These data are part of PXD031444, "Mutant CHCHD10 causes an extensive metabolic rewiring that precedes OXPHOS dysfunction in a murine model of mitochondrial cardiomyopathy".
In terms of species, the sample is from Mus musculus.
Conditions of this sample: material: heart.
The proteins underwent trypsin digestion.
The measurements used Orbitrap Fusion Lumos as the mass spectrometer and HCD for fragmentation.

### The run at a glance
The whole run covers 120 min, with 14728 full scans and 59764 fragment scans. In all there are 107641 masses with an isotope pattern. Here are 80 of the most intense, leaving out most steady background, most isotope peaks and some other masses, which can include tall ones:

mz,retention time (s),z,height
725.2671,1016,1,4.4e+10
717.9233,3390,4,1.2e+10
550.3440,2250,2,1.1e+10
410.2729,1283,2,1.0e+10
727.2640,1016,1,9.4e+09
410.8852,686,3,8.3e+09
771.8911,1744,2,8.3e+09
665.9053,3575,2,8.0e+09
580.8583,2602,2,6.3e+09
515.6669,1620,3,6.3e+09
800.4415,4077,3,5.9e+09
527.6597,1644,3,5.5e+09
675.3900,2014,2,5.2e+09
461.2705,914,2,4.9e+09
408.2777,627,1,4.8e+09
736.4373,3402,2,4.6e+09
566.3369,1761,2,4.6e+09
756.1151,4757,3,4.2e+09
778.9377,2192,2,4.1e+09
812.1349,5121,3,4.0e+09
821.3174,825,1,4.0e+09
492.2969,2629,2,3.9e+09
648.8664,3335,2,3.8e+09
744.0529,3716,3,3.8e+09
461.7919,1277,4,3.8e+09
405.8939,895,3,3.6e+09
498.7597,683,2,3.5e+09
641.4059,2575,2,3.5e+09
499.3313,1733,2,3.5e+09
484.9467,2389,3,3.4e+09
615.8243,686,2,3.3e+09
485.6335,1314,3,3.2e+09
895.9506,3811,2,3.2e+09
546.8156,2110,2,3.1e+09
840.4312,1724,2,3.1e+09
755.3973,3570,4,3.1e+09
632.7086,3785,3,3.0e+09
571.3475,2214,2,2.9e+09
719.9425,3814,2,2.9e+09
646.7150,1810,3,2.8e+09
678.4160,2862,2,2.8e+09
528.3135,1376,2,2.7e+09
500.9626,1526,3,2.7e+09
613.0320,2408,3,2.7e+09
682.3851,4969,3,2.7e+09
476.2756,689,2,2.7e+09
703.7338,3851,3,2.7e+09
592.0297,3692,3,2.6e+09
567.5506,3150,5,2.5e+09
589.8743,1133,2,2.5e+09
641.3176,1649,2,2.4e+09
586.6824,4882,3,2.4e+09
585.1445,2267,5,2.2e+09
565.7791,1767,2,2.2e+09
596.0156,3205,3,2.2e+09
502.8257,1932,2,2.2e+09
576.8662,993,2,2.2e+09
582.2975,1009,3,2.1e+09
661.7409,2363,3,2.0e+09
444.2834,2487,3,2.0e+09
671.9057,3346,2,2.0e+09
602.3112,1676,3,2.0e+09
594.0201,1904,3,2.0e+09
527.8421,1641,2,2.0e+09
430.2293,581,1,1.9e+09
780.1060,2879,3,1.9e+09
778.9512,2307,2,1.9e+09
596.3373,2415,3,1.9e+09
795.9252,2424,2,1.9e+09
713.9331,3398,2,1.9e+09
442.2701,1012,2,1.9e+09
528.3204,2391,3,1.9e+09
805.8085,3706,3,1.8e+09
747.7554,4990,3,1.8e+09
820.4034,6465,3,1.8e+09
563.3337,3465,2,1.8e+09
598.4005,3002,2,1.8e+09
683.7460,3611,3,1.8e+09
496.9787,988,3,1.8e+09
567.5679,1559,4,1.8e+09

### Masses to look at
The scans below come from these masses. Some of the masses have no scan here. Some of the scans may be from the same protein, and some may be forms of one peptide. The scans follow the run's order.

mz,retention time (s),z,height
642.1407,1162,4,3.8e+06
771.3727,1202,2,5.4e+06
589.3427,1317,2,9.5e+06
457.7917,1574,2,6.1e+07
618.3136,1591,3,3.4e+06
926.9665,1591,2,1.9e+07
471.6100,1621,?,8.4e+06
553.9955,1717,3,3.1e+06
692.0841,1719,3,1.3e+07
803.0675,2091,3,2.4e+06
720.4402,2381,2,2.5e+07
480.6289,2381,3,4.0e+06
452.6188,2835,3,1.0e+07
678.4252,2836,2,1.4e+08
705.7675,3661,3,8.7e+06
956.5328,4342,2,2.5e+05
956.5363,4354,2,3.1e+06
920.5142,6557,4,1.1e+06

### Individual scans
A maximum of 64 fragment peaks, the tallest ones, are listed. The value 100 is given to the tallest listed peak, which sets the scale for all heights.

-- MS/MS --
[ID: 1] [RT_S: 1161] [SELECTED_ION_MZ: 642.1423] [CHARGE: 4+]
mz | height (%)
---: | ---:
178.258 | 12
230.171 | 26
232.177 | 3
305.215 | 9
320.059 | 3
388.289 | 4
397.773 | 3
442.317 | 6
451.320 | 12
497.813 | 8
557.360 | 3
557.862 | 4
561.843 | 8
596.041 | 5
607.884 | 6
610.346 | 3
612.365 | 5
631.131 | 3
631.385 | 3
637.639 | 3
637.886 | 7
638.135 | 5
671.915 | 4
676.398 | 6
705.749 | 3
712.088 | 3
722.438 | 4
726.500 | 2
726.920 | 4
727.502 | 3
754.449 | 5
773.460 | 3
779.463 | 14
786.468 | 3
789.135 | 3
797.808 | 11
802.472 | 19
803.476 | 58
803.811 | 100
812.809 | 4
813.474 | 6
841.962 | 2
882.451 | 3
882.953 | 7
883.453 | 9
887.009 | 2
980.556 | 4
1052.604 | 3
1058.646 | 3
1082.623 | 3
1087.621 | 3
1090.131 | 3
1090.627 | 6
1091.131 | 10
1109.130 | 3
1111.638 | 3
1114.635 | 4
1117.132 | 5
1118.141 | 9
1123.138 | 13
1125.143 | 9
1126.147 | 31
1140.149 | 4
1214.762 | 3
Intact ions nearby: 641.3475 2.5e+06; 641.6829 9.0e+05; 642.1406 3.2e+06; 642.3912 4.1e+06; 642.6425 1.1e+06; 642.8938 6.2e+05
Suggested sequence: [+304.2071]-GK[+304.2071]AEQTQTTEK[+304.2071]K[+304.2071]
Probability correct: 99%
From: Laminin subunit alpha-4 (Lama4, P97927)
Peak annotations: 305.215 [whole tag] | 397.773 [b2²⁺] | 442.317 [y2²⁺] | 451.320 [y1] | 497.813 [b4²⁺] | 557.360 [y4²⁺] | 557.862 [y4²⁺ 13C] | 561.843 [b5²⁺] | 607.884 [y5²⁺] | 612.365 [b6²⁺] | 637.639 [precursor-H2O⁴⁺] | 637.886 [precursor-NH3⁴⁺] | 638.135 [precursor-NH3⁴⁺ 13C] | 671.915 [y6²⁺] | 676.398 [b7²⁺] | 705.749 [b11³⁺] | 722.438 [y7²⁺] | 726.920 [b8²⁺] | 786.468 [y8²⁺] | 841.962 [b10²⁺] | 1214.762 [y5]

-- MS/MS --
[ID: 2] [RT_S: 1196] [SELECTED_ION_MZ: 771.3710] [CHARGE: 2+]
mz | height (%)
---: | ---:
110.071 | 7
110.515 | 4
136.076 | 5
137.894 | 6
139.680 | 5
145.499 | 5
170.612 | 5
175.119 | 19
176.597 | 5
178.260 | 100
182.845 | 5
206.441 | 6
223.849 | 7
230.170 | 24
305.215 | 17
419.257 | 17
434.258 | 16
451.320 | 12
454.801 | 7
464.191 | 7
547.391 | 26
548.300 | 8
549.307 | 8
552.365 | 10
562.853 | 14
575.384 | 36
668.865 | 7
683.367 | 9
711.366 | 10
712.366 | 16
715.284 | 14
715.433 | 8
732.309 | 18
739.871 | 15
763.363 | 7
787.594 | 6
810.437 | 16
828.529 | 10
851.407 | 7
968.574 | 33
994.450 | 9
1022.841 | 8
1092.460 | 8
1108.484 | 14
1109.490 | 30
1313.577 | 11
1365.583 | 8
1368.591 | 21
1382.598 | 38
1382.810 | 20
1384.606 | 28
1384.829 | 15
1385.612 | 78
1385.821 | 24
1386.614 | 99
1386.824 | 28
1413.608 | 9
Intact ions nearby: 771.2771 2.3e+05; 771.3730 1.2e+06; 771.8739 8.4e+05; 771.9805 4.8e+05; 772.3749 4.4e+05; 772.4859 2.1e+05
Suggested sequence: [+304.2071]-ENYVGPNC[+57.0215]ER
Probability correct: 90%
From: Laminin subunit alpha-4 (Lama4, P97927)
Peak annotations: 136.076 [immonium Y] | 175.119 [y1] | 305.215 [whole tag] | 434.258 [b1] | 464.191 [y3] | 548.300 [b2] | 683.367 [a3] | 711.366 [b3] | 715.284 [y6-NH3] | 732.309 [y6] | 810.437 [b4] | 994.450 [y8] | 1108.484 [y9]

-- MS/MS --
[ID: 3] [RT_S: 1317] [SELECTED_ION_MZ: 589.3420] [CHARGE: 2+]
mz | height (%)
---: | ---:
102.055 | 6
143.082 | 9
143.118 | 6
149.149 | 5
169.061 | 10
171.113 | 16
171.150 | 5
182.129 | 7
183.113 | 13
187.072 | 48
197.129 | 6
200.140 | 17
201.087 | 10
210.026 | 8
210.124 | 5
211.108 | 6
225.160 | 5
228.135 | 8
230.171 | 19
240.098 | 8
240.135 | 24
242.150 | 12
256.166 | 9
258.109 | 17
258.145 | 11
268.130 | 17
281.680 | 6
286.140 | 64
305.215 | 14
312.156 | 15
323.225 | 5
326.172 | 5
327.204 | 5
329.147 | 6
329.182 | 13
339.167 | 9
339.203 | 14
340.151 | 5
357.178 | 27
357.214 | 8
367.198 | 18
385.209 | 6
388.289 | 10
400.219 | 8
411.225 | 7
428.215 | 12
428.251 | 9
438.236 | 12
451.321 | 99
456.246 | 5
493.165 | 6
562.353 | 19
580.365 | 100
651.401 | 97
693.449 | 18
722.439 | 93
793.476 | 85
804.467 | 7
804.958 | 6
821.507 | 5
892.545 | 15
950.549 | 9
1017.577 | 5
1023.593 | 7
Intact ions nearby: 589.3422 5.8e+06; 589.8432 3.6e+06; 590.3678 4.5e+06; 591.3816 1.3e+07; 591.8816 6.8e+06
Suggested sequence: EGVVAAAEK[+304.2071]
Probability correct: 99%
From: Beta-synuclein (Sncb, Q91ZZ3) (or a close relative)
Peak annotations: 102.055 [a1] | 143.082 [internal AA] | 143.118 [internal VA-CO] | 169.061 [b2-H2O] | 171.113 [internal VA] | 187.072 [b2] | 201.087 [internal AE] | 242.150 [internal VAA] | 256.166 [internal GVV] | 258.145 [a3] | 268.130 [b3-H2O] | 286.140 [b3] | 305.215 [whole tag] | 327.204 [internal GVVA] | 357.214 [a4] | 367.198 [b4-H2O] | 385.209 [b4] | 428.251 [a5] | 438.236 [b5-H2O] | 451.321 [y1] | 456.246 [b5] | 562.353 [y2-H2O] | 580.365 [y2] | 651.401 [y3] | 722.439 [y4] | 793.476 [y5] | 892.545 [y6]

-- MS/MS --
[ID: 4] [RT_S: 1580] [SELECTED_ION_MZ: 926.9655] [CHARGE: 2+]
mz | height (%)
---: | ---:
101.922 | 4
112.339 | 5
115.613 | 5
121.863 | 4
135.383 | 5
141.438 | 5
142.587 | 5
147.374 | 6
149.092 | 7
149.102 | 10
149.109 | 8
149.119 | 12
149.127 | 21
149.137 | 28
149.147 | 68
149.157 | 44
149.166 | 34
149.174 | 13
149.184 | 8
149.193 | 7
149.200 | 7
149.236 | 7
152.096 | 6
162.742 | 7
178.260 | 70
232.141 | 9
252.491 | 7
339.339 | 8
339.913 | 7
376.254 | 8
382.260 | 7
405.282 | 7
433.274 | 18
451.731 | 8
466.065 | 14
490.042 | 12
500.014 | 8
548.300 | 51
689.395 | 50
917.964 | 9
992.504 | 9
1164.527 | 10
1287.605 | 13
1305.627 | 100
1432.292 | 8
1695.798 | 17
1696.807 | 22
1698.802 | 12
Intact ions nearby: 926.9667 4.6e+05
Suggested sequence: [+304.2071]-QDPSETSDSGVTLGR
Probability correct: 90%
From: Laminin subunit alpha-4 (Lama4, P97927)
Peak annotations: 232.141 [y2] | 405.282 [a1] | 433.274 [b1] | 548.300 [b2] | 689.395 [y7] | 917.964 [precursor-H2O²⁺] | 992.504 [y10] | 1164.527 [b8] | 1305.627 [y13]

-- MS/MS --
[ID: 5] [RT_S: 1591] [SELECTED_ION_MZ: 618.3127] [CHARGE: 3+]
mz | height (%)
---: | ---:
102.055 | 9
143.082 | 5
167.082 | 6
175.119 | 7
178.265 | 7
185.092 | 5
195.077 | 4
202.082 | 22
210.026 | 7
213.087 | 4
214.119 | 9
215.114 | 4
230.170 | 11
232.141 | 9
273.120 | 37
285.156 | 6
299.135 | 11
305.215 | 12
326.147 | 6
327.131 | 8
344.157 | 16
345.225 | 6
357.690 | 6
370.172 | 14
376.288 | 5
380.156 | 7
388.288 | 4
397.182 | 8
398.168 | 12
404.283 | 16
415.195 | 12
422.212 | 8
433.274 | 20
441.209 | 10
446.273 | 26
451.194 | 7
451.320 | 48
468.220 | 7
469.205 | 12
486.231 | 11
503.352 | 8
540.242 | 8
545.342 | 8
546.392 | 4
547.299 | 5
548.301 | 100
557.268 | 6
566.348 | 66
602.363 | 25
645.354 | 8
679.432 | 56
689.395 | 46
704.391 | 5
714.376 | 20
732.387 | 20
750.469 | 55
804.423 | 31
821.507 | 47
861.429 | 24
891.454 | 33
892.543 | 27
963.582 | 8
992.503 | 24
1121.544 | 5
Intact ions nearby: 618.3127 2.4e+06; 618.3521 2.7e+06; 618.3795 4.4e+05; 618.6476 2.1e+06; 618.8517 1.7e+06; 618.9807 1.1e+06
Same neutral mass as scan 4, at another charge and at about the same time. The peaks in common include scan 4's b1, b2, y2, y7 and y10.
Suggested sequence: [+304.2071]-QDPSETSDSGVTLGR
Probability correct: 99%
From: Laminin subunit alpha-4 (Lama4, P97927)
Peak annotations: 102.055 [immonium E] | 175.119 [y1] | 215.114 [y2-NH3] | 232.141 [y2] | 305.215 [whole tag] | 345.225 [y3] | 433.274 [b1] | 446.273 [y4] | 545.342 [y5] | 548.301 [b2] | 602.363 [y6] | 645.354 [b3] | 689.395 [y7] | 704.391 [a4] | 714.376 [b4-H2O] | 732.387 [b4] | 804.423 [y8] | 861.429 [b5] | 891.454 [y9] | 992.503 [y10] | 1121.544 [y11]

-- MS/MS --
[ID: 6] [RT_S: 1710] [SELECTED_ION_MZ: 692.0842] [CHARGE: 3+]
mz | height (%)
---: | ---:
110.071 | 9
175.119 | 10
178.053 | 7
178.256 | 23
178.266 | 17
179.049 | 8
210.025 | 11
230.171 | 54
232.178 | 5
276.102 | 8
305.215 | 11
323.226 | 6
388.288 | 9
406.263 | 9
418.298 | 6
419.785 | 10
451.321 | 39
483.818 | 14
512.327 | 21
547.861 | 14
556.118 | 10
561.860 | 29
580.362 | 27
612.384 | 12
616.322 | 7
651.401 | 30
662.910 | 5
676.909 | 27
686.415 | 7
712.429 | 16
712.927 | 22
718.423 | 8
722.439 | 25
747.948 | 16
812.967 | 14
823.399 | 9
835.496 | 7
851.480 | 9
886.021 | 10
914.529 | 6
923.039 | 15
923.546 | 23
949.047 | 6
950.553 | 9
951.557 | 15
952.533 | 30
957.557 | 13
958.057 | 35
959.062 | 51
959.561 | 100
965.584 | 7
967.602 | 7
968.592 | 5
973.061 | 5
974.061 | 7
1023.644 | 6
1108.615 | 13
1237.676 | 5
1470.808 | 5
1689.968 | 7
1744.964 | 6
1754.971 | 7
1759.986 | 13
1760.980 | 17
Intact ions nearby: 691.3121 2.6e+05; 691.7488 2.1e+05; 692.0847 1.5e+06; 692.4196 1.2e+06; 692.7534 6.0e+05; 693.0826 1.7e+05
Suggested sequence: [+304.2071]-TK[+304.2071]QGVTEAAEK[+304.2071]
Probability correct: 99%
From: Beta-synuclein (Sncb, Q91ZZ3) (or a close relative)
Peak annotations: 305.215 [whole tag] | 406.263 [b1] | 419.785 [b2²⁺] | 451.321 [y1] | 483.818 [b3²⁺] | 512.327 [b4²⁺] | 561.860 [b5²⁺] | 580.362 [y2] | 612.384 [b6²⁺] | 651.401 [y3] | 676.909 [b7²⁺] | 686.415 [precursor-NH3³⁺] | 712.429 [b8²⁺] | 712.927 [b8²⁺ 13C] | 722.439 [y4] | 747.948 [b9²⁺] | 851.480 [y5] | 952.533 [y6] | 1023.644 [b4] | 1108.615 [y8]

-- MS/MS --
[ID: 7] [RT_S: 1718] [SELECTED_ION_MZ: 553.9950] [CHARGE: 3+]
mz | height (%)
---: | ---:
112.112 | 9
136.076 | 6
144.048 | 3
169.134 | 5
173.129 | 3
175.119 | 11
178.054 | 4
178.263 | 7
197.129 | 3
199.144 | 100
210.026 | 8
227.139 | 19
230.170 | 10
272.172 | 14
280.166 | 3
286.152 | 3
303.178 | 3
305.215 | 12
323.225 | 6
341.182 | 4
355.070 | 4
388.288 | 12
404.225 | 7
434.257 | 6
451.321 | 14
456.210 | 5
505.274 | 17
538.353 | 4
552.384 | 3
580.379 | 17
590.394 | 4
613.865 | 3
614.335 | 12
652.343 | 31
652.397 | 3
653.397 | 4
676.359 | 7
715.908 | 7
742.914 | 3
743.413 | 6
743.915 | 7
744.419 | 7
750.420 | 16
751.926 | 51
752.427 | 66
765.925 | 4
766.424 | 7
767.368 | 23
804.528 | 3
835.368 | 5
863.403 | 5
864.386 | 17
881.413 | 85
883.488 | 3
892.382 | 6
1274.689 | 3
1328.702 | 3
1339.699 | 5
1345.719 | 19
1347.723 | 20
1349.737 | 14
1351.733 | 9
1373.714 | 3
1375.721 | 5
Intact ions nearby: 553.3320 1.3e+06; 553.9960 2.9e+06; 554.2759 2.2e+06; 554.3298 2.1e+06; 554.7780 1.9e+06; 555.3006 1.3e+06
Suggested sequence: [+304.2071]-ENQYTLRK[+304.2071]
Probability correct: 90%
From: Laminin subunit alpha-4 (Lama4, P97927)
Peak annotations: 136.076 [immonium Y] | 305.215 [whole tag] | 434.257 [b1] | 451.321 [y1] | 590.394 [y2-NH3] | 613.865 [y7²⁺] | 676.359 [b3] | 804.528 [y4-NH3]

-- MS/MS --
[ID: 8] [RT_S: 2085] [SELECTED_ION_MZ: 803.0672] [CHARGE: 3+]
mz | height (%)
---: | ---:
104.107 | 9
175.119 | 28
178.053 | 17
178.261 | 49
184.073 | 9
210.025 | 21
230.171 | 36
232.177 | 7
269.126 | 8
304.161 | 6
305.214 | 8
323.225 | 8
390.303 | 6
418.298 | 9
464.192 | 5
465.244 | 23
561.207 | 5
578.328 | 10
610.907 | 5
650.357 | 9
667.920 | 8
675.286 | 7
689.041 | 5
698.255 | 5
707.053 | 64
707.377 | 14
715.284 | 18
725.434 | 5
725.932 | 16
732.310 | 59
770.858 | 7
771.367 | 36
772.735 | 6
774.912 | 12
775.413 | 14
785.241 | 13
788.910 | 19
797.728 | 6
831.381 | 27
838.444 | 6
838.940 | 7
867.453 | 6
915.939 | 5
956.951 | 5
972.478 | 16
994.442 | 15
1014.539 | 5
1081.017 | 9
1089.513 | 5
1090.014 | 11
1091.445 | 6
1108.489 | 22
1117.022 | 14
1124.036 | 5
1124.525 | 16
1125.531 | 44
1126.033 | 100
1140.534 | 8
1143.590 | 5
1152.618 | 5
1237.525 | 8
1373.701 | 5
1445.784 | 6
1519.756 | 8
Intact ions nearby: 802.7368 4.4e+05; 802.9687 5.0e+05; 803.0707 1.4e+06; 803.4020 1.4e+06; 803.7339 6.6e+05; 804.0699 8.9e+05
Compared with scan 2, this peptide measures about 865.45 Da heavier. Shared peaks include scan 2's y1, y3, y6, y8 and y9.
Suggested sequence: [+304.2071]-C[+57.0215]IC[+57.0215]K[+304.2071]ENYVGPNC[+57.0215]ER
Probability correct: 99%
From: Laminin subunit alpha-4 (Lama4, P97927)
Peak annotations: 175.119 [y1] | 269.126 [internal GPN] | 304.161 [y2] | 305.214 [whole tag] | 464.192 [y3] | 465.244 [b1] | 561.207 [y4-NH3] | 578.328 [b2] | 650.357 [b5²⁺] | 675.286 [y5] | 707.377 [b6²⁺] | 715.284 [y6-NH3] | 732.310 [y6] | 788.910 [b7²⁺] | 831.381 [y7] | 838.444 [b8²⁺] | 838.940 [b8²⁺ 13C] | 994.442 [y8] | 1108.489 [y9] | 1237.525 [y10]

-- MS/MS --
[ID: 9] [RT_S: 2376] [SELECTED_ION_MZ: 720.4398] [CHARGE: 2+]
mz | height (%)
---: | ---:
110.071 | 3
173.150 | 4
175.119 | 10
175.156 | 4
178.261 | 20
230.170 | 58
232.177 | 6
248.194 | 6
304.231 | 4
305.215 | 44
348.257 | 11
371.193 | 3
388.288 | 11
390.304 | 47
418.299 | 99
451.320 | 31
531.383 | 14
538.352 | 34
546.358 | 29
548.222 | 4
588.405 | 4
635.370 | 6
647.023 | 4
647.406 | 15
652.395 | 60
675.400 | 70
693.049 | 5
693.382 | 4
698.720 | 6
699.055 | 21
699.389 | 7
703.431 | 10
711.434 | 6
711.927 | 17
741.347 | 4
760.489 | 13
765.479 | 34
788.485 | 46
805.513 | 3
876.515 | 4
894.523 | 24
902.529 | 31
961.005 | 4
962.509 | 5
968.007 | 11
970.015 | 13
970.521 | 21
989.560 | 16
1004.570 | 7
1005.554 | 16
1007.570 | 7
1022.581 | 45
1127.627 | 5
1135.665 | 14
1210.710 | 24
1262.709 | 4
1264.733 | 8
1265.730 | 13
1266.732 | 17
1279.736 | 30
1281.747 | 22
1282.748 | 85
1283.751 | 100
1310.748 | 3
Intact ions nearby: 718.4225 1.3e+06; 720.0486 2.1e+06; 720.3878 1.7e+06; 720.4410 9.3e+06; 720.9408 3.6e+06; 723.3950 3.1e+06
Suggested sequence: [+304.2071]-IQEINSK[+304.2071]
Probability correct: 99%
From: Laminin subunit alpha-4 (Lama4, P97927)
Peak annotations: 305.215 [whole tag] | 371.193 [internal QEI] | 390.304 [a1] | 418.299 [b1] | 451.320 [y1] | 538.352 [y2] | 546.358 [b2] | 635.370 [y3-NH3] | 647.406 [a3] | 652.395 [y3] | 675.400 [b3] | 711.434 [precursor-H2O²⁺] | 711.927 [precursor-NH3²⁺] | 760.489 [a4] | 765.479 [y4] | 788.485 [b4] | 876.515 [y5-H2O] | 894.523 [y5] | 902.529 [b5] | 989.560 [b6] | 1004.570 [y6-H2O] | 1005.554 [y6-NH3] | 1022.581 [y6]

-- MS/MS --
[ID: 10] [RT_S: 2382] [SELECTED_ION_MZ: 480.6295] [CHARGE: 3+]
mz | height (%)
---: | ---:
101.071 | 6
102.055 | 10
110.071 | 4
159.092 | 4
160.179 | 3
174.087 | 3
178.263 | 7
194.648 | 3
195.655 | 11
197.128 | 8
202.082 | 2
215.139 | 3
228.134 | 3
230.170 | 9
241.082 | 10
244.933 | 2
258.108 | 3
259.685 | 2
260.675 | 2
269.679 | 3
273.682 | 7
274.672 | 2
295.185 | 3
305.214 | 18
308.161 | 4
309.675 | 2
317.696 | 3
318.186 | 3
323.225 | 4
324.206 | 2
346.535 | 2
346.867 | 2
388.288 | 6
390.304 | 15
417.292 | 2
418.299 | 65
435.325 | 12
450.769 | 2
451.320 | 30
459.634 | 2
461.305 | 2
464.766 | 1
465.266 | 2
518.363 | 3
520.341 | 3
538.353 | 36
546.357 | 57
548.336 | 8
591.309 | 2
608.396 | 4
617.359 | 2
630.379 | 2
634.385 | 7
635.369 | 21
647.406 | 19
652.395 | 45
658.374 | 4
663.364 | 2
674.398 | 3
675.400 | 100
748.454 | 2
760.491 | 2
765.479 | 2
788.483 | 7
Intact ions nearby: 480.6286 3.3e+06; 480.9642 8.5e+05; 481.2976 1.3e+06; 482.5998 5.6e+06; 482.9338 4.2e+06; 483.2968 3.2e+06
Same neutral mass as scan 9, at another charge and at about the same time. Recurring here: scan 9's b1, b2, b3, b4, y1, y2, y3 and y4.
Suggested sequence: [+304.2071]-IQEINSK[+304.2071]
Probability correct: 99%
From: Laminin subunit alpha-4 (Lama4, P97927)
Peak annotations: 101.071 [immonium Q] | 102.055 [immonium E] | 174.087 [internal NS-CO] | 202.082 [internal NS] | 228.134 [internal IN] | 258.108 [internal QE] | 260.675 [y2-H2O²⁺] | 269.679 [y2²⁺] | 305.214 [whole tag] | 317.696 [y3-H2O²⁺] | 318.186 [y3-NH3²⁺] | 390.304 [a1] | 418.299 [b1] | 451.320 [y1] | 518.363 [a2] | 520.341 [y2-H2O] | 538.353 [y2] | 546.357 [b2] | 634.385 [y3-H2O] | 635.369 [y3-NH3] | 647.406 [a3] | 652.395 [y3] | 658.374 [b3-NH3] | 675.400 [b3] | 748.454 [y4-NH3] | 760.491 [a4] | 765.479 [y4] | 788.483 [b4]

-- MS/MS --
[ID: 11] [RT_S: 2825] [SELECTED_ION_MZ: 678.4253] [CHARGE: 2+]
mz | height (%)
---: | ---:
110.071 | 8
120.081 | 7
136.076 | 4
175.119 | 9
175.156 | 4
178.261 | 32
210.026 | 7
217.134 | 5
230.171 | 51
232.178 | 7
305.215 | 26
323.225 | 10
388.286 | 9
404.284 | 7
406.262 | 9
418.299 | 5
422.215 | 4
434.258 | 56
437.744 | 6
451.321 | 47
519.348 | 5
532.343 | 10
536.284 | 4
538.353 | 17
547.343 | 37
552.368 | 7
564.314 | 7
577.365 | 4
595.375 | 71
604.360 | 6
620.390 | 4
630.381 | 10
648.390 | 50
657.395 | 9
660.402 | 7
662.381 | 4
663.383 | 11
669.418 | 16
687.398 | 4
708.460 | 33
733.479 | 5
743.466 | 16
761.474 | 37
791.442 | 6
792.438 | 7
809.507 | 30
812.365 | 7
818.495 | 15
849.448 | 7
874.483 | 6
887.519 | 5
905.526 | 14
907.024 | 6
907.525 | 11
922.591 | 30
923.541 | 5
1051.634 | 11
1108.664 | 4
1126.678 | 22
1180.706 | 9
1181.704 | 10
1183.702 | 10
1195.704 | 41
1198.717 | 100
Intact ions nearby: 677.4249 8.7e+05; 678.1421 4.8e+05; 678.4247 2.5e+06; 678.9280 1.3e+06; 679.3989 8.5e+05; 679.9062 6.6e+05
Suggested sequence: [+304.2071]-ELTIGSK[+304.2071]
Probability correct: 99%
From: Protein S100-A6 (S100a6, P14069)
Peak annotations: 305.215 [whole tag] | 406.262 [a1] | 434.258 [b1] | 451.321 [y1] | 519.348 [a2] | 538.353 [y2] | 547.343 [b2] | 577.365 [y3-H2O] | 595.375 [y3] | 620.390 [a3] | 630.381 [b3-H2O] | 648.390 [b3] | 669.418 [precursor-H2O²⁺] | 708.460 [y4] | 733.479 [a4] | 743.466 [b4-H2O] | 761.474 [b4] | 809.507 [y5] | 818.495 [b5] | 887.519 [b6-H2O] | 905.526 [b6] | 922.591 [y6]

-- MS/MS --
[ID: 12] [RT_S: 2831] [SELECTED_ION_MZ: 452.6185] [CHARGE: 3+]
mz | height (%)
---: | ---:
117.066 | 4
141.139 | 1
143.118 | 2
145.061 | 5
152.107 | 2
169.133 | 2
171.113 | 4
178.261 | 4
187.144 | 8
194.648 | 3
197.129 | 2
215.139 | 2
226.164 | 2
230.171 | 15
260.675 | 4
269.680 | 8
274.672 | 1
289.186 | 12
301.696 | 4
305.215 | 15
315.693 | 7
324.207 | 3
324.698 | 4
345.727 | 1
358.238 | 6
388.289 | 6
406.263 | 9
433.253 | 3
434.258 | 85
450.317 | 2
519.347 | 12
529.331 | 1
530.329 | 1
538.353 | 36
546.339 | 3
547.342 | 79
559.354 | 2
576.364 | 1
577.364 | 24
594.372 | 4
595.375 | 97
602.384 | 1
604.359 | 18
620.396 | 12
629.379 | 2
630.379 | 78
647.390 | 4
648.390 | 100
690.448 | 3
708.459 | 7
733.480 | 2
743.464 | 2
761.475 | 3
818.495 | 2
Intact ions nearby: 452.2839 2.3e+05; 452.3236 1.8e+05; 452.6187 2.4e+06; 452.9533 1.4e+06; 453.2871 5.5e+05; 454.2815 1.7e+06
Same neutral mass as scan 11, in a different charge state and at about the same time. The peaks in common include scan 11's b1, b2, b3, b4, b5, y2, y3 and y4.
Suggested sequence: [+304.2071]-ELTIGSK[+304.2071]
Probability correct: 99%
From: Protein S100-A6 (S100a6, P14069)
Peak annotations: 117.066 [internal GS-CO] | 143.118 [internal IG-CO] | 145.061 [internal GS] | 171.113 [internal IG] | 187.144 [internal LT-CO] | 197.129 [internal LT-H2O] | 215.139 [internal LT] | 226.164 [y1²⁺] | 260.675 [y2-H2O²⁺] | 269.680 [y2²⁺] | 289.186 [y3-H2O²⁺] | 305.215 [whole tag] | 345.727 [y4-H2O²⁺] | 406.263 [a1] | 434.258 [b1] | 519.347 [a2] | 529.331 [b2-H2O] | 538.353 [y2] | 547.342 [b2] | 577.364 [y3-H2O] | 595.375 [y3] | 620.396 [a3] | 630.379 [b3-H2O] | 648.390 [b3] | 690.448 [y4-H2O] | 708.459 [y4] | 733.480 [a4] | 743.464 [b4-H2O] | 761.475 [b4] | 818.495 [b5]

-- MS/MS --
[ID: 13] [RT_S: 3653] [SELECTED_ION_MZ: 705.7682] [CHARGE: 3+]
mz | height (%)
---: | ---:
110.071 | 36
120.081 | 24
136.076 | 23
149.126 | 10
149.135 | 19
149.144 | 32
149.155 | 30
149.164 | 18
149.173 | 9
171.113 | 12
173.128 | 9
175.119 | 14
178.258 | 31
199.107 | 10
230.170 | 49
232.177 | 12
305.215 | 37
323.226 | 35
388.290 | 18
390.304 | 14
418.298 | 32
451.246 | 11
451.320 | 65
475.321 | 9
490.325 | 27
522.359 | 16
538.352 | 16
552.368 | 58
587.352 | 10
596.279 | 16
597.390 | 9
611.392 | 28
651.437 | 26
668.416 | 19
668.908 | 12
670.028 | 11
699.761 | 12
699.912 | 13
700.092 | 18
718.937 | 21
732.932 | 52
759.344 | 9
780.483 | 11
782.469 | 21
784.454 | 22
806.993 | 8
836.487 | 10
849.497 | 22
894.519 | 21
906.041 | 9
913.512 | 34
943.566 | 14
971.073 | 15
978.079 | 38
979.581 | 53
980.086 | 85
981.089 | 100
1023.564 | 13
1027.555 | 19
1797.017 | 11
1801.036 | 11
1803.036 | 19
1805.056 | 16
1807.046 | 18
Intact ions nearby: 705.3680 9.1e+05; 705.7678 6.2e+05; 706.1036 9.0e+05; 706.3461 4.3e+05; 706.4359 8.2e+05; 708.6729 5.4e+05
Suggested sequence: [+304.2071]-IK[+304.2071]ELENEVTK[+304.2071]
Probability correct: 99%
From: Bone marrow stromal antigen 2 (Bst2, Q8R2Q8)
Peak annotations: 305.215 [whole tag] | 390.304 [a1] | 418.298 [b1] | 451.320 [y1] | 490.325 [b3²⁺] | 538.352 [b4-NH3²⁺] | 552.368 [y2] | 611.392 [b5²⁺] | 651.437 [y3] | 668.416 [b6²⁺] | 699.761 [precursor-H2O³⁺] | 700.092 [precursor-NH3³⁺] | 732.932 [b7²⁺] | 780.483 [y4] | 782.469 [b8²⁺] | 849.497 [y9²⁺] | 894.519 [y5] | 1023.564 [y6]

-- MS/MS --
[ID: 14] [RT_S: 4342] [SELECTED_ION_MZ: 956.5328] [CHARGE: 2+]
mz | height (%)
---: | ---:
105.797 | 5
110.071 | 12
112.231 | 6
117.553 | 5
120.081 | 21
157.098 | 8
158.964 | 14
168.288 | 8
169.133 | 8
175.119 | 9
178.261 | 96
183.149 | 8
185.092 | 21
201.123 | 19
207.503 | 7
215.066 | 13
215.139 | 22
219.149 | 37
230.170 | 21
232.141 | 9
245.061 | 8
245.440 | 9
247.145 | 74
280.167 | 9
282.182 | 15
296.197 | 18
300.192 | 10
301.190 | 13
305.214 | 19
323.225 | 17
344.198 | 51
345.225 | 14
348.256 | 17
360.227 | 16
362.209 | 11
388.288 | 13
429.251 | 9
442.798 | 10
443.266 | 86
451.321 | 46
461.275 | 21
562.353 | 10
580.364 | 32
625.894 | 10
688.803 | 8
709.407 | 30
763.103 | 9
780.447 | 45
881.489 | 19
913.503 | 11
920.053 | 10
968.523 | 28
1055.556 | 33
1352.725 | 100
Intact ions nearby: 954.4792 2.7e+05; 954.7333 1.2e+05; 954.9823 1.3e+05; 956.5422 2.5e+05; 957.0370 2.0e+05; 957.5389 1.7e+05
Suggested sequence: VFLTVPSLSSTAEEK[+304.2071]
Probability correct: 99%
From: Laminin subunit alpha-4 (Lama4, P97927)
Peak annotations: 120.081 [immonium F] | 157.098 [internal PS-CO] | 185.092 [internal PS] | 201.123 [internal TV] | 215.139 [internal LT] | 219.149 [a2] | 247.145 [b2] | 305.214 [whole tag] | 344.198 [internal FLT-H2O] | 360.227 [b3] | 362.209 [internal FLT] | 443.266 [b4-H2O] | 451.321 [y1] | 461.275 [b4] | 562.353 [y2-H2O] | 580.364 [y2] | 709.407 [y3] | 780.447 [y4] | 881.489 [y5] | 968.523 [y6] | 1055.556 [y7] | 1352.725 [y10]

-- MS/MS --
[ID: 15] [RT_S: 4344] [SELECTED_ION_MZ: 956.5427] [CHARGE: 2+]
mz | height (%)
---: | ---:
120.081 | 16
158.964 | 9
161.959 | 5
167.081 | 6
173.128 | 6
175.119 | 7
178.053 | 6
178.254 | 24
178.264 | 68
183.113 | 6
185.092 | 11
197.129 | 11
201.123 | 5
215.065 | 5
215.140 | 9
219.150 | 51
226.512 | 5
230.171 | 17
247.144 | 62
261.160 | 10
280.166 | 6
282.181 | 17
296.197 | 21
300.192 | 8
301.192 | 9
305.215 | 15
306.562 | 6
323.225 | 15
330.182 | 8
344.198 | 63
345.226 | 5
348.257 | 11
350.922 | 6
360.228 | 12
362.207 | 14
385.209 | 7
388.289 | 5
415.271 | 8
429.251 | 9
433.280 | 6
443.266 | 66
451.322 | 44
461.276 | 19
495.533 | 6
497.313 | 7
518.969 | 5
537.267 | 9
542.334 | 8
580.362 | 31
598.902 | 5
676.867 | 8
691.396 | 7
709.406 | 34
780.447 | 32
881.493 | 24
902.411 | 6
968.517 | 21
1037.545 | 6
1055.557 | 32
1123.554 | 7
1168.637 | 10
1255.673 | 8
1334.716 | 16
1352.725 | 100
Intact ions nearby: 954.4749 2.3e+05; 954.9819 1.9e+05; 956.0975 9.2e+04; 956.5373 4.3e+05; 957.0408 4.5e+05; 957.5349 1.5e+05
The same precursor as scan 14 and at about the same time. Shared peaks include scan 14's y1, y2, y3, y4, y5, y6, y7 and y10.
Suggested sequence: VFLTVPSLSSTAEEK[+304.2071]
Probability correct: 90%
From: Laminin subunit alpha-4 (Lama4, P97927)
Peak annotations: 120.081 [immonium F] | 167.081 [internal PS-H2O] | 173.128 [internal TV-CO] | 183.113 [internal TV-H2O] | 185.092 [internal PS] | 197.129 [internal VP] | 201.123 [internal TV] | 215.140 [internal LT] | 219.150 [a2] | 247.144 [b2] | 261.160 [internal FL] | 305.215 [whole tag] | 344.198 [internal FLT-H2O] | 360.228 [b3] | 362.207 [internal FLT] | 385.209 [internal TVPS] | 433.280 [a4] | 443.266 [b4-H2O] | 451.322 [y1] | 461.276 [b4] | 542.334 [b5-H2O] | 580.362 [y2] | 676.867 [y10²⁺] | 691.396 [y3-H2O] | 709.406 [y3] | 780.447 [y4] | 881.493 [y5] | 968.517 [y6] | 1037.545 [y7-H2O] | 1055.557 [y7] | 1168.637 [y8] | 1255.673 [y9] | 1334.716 [y10-H2O] | 1352.725 [y10]

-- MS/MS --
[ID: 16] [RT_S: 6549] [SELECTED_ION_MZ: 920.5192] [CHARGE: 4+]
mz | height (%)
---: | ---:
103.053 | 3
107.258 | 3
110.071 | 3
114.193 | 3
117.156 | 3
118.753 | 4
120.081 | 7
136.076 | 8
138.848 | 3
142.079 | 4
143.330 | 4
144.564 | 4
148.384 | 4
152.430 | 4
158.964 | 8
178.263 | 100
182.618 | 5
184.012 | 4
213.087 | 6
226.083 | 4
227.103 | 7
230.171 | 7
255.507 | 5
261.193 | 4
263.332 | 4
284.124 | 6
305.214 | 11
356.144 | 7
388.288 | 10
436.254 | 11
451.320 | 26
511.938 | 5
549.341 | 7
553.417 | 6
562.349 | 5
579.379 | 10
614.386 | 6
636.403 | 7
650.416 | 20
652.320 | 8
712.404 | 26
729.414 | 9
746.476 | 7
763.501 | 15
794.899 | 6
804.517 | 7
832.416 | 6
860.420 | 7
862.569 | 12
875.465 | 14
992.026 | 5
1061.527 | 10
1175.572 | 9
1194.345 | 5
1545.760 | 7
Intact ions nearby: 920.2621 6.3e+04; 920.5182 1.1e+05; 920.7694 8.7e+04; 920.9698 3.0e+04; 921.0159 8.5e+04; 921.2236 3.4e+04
Suggested sequence: [+304.2071]-MLYYGENQELGPEEIAEK[+304.2071]LVLAQK[+304.2071] selected as M+1
Probability correct: 99%
From: Laminin subunit alpha-4 (Lama4, P97927)
Peak annotations: 136.076 [immonium Y] | 284.124 [internal GPE] | 305.214 [whole tag] | 356.144 [internal PEE] | 436.254 [b1] | 451.320 [y1] | 549.341 [b2] | 562.349 [y2-NH3] | 579.379 [y2] | 650.416 [y3] | 712.404 [b3] | 746.476 [y4-NH3] | 763.501 [y4] | 804.517 [y9²⁺] | 862.569 [y5] | 875.465 [b4] | 1061.527 [b6] | 1175.572 [b7] | 1545.760 [b10]

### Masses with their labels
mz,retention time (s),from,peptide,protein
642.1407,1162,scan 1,[+304.2071]-GK[+304.2071]AEQTQTTEK[+304.2071]K[+304.2071],Lama4
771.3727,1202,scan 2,[+304.2071]-ENYVGPNC[+57.0215]ER,Lama4
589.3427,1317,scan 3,EGVVAAAEK[+304.2071],Sncb (or a close relative)
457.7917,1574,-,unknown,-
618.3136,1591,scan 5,[+304.2071]-QDPSETSDSGVTLGR,Lama4
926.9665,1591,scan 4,[+304.2071]-QDPSETSDSGVTLGR,Lama4
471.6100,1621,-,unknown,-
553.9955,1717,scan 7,[+304.2071]-ENQYTLRK[+304.2071],Lama4
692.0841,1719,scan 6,[+304.2071]-TK[+304.2071]QGVTEAAEK[+304.2071],Sncb (or a close relative)
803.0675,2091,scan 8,[+304.2071]-C[+57.0215]IC[+57.0215]K[+304.2071]ENYVGPNC[+57.0215]ER,Lama4
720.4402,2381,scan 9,[+304.2071]-IQEINSK[+304.2071],Lama4
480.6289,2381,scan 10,[+304.2071]-IQEINSK[+304.2071],Lama4
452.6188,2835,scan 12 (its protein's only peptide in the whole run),[+304.2071]-ELTIGSK[+304.2071],S100a6 (rests on one peptide)
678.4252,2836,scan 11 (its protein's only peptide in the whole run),[+304.2071]-ELTIGSK[+304.2071],S100a6 (rests on one peptide)
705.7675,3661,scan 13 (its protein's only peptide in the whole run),[+304.2071]-IK[+304.2071]ELENEVTK[+304.2071],Bst2 (rests on one peptide)
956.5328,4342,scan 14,VFLTVPSLSSTAEEK[+304.2071],Lama4
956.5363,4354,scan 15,VFLTVPSLSSTAEEK[+304.2071],Lama4
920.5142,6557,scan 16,[+304.2071]-MLYYGENQELGPEEIAEK[+304.2071]LVLAQK[+304.2071] selected as M+1,Lama4

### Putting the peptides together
- Scans 1, 2, 4, 5, 7, 8, 9, 10, 14, 15 and 16: 8 peptides of Laminin subunit alpha-4 (Lama4, P97927). These scans cover residues 45-59, 155-168, 322-329, 388-418, 940-954 and 1336-1347 of its 1816 residues.
- Scans 3 and 6: 2 peptides of Beta-synuclein (Sncb, Q91ZZ3). These scans cover residues 13-32 of its 133 residues. Each could also come from a close relative.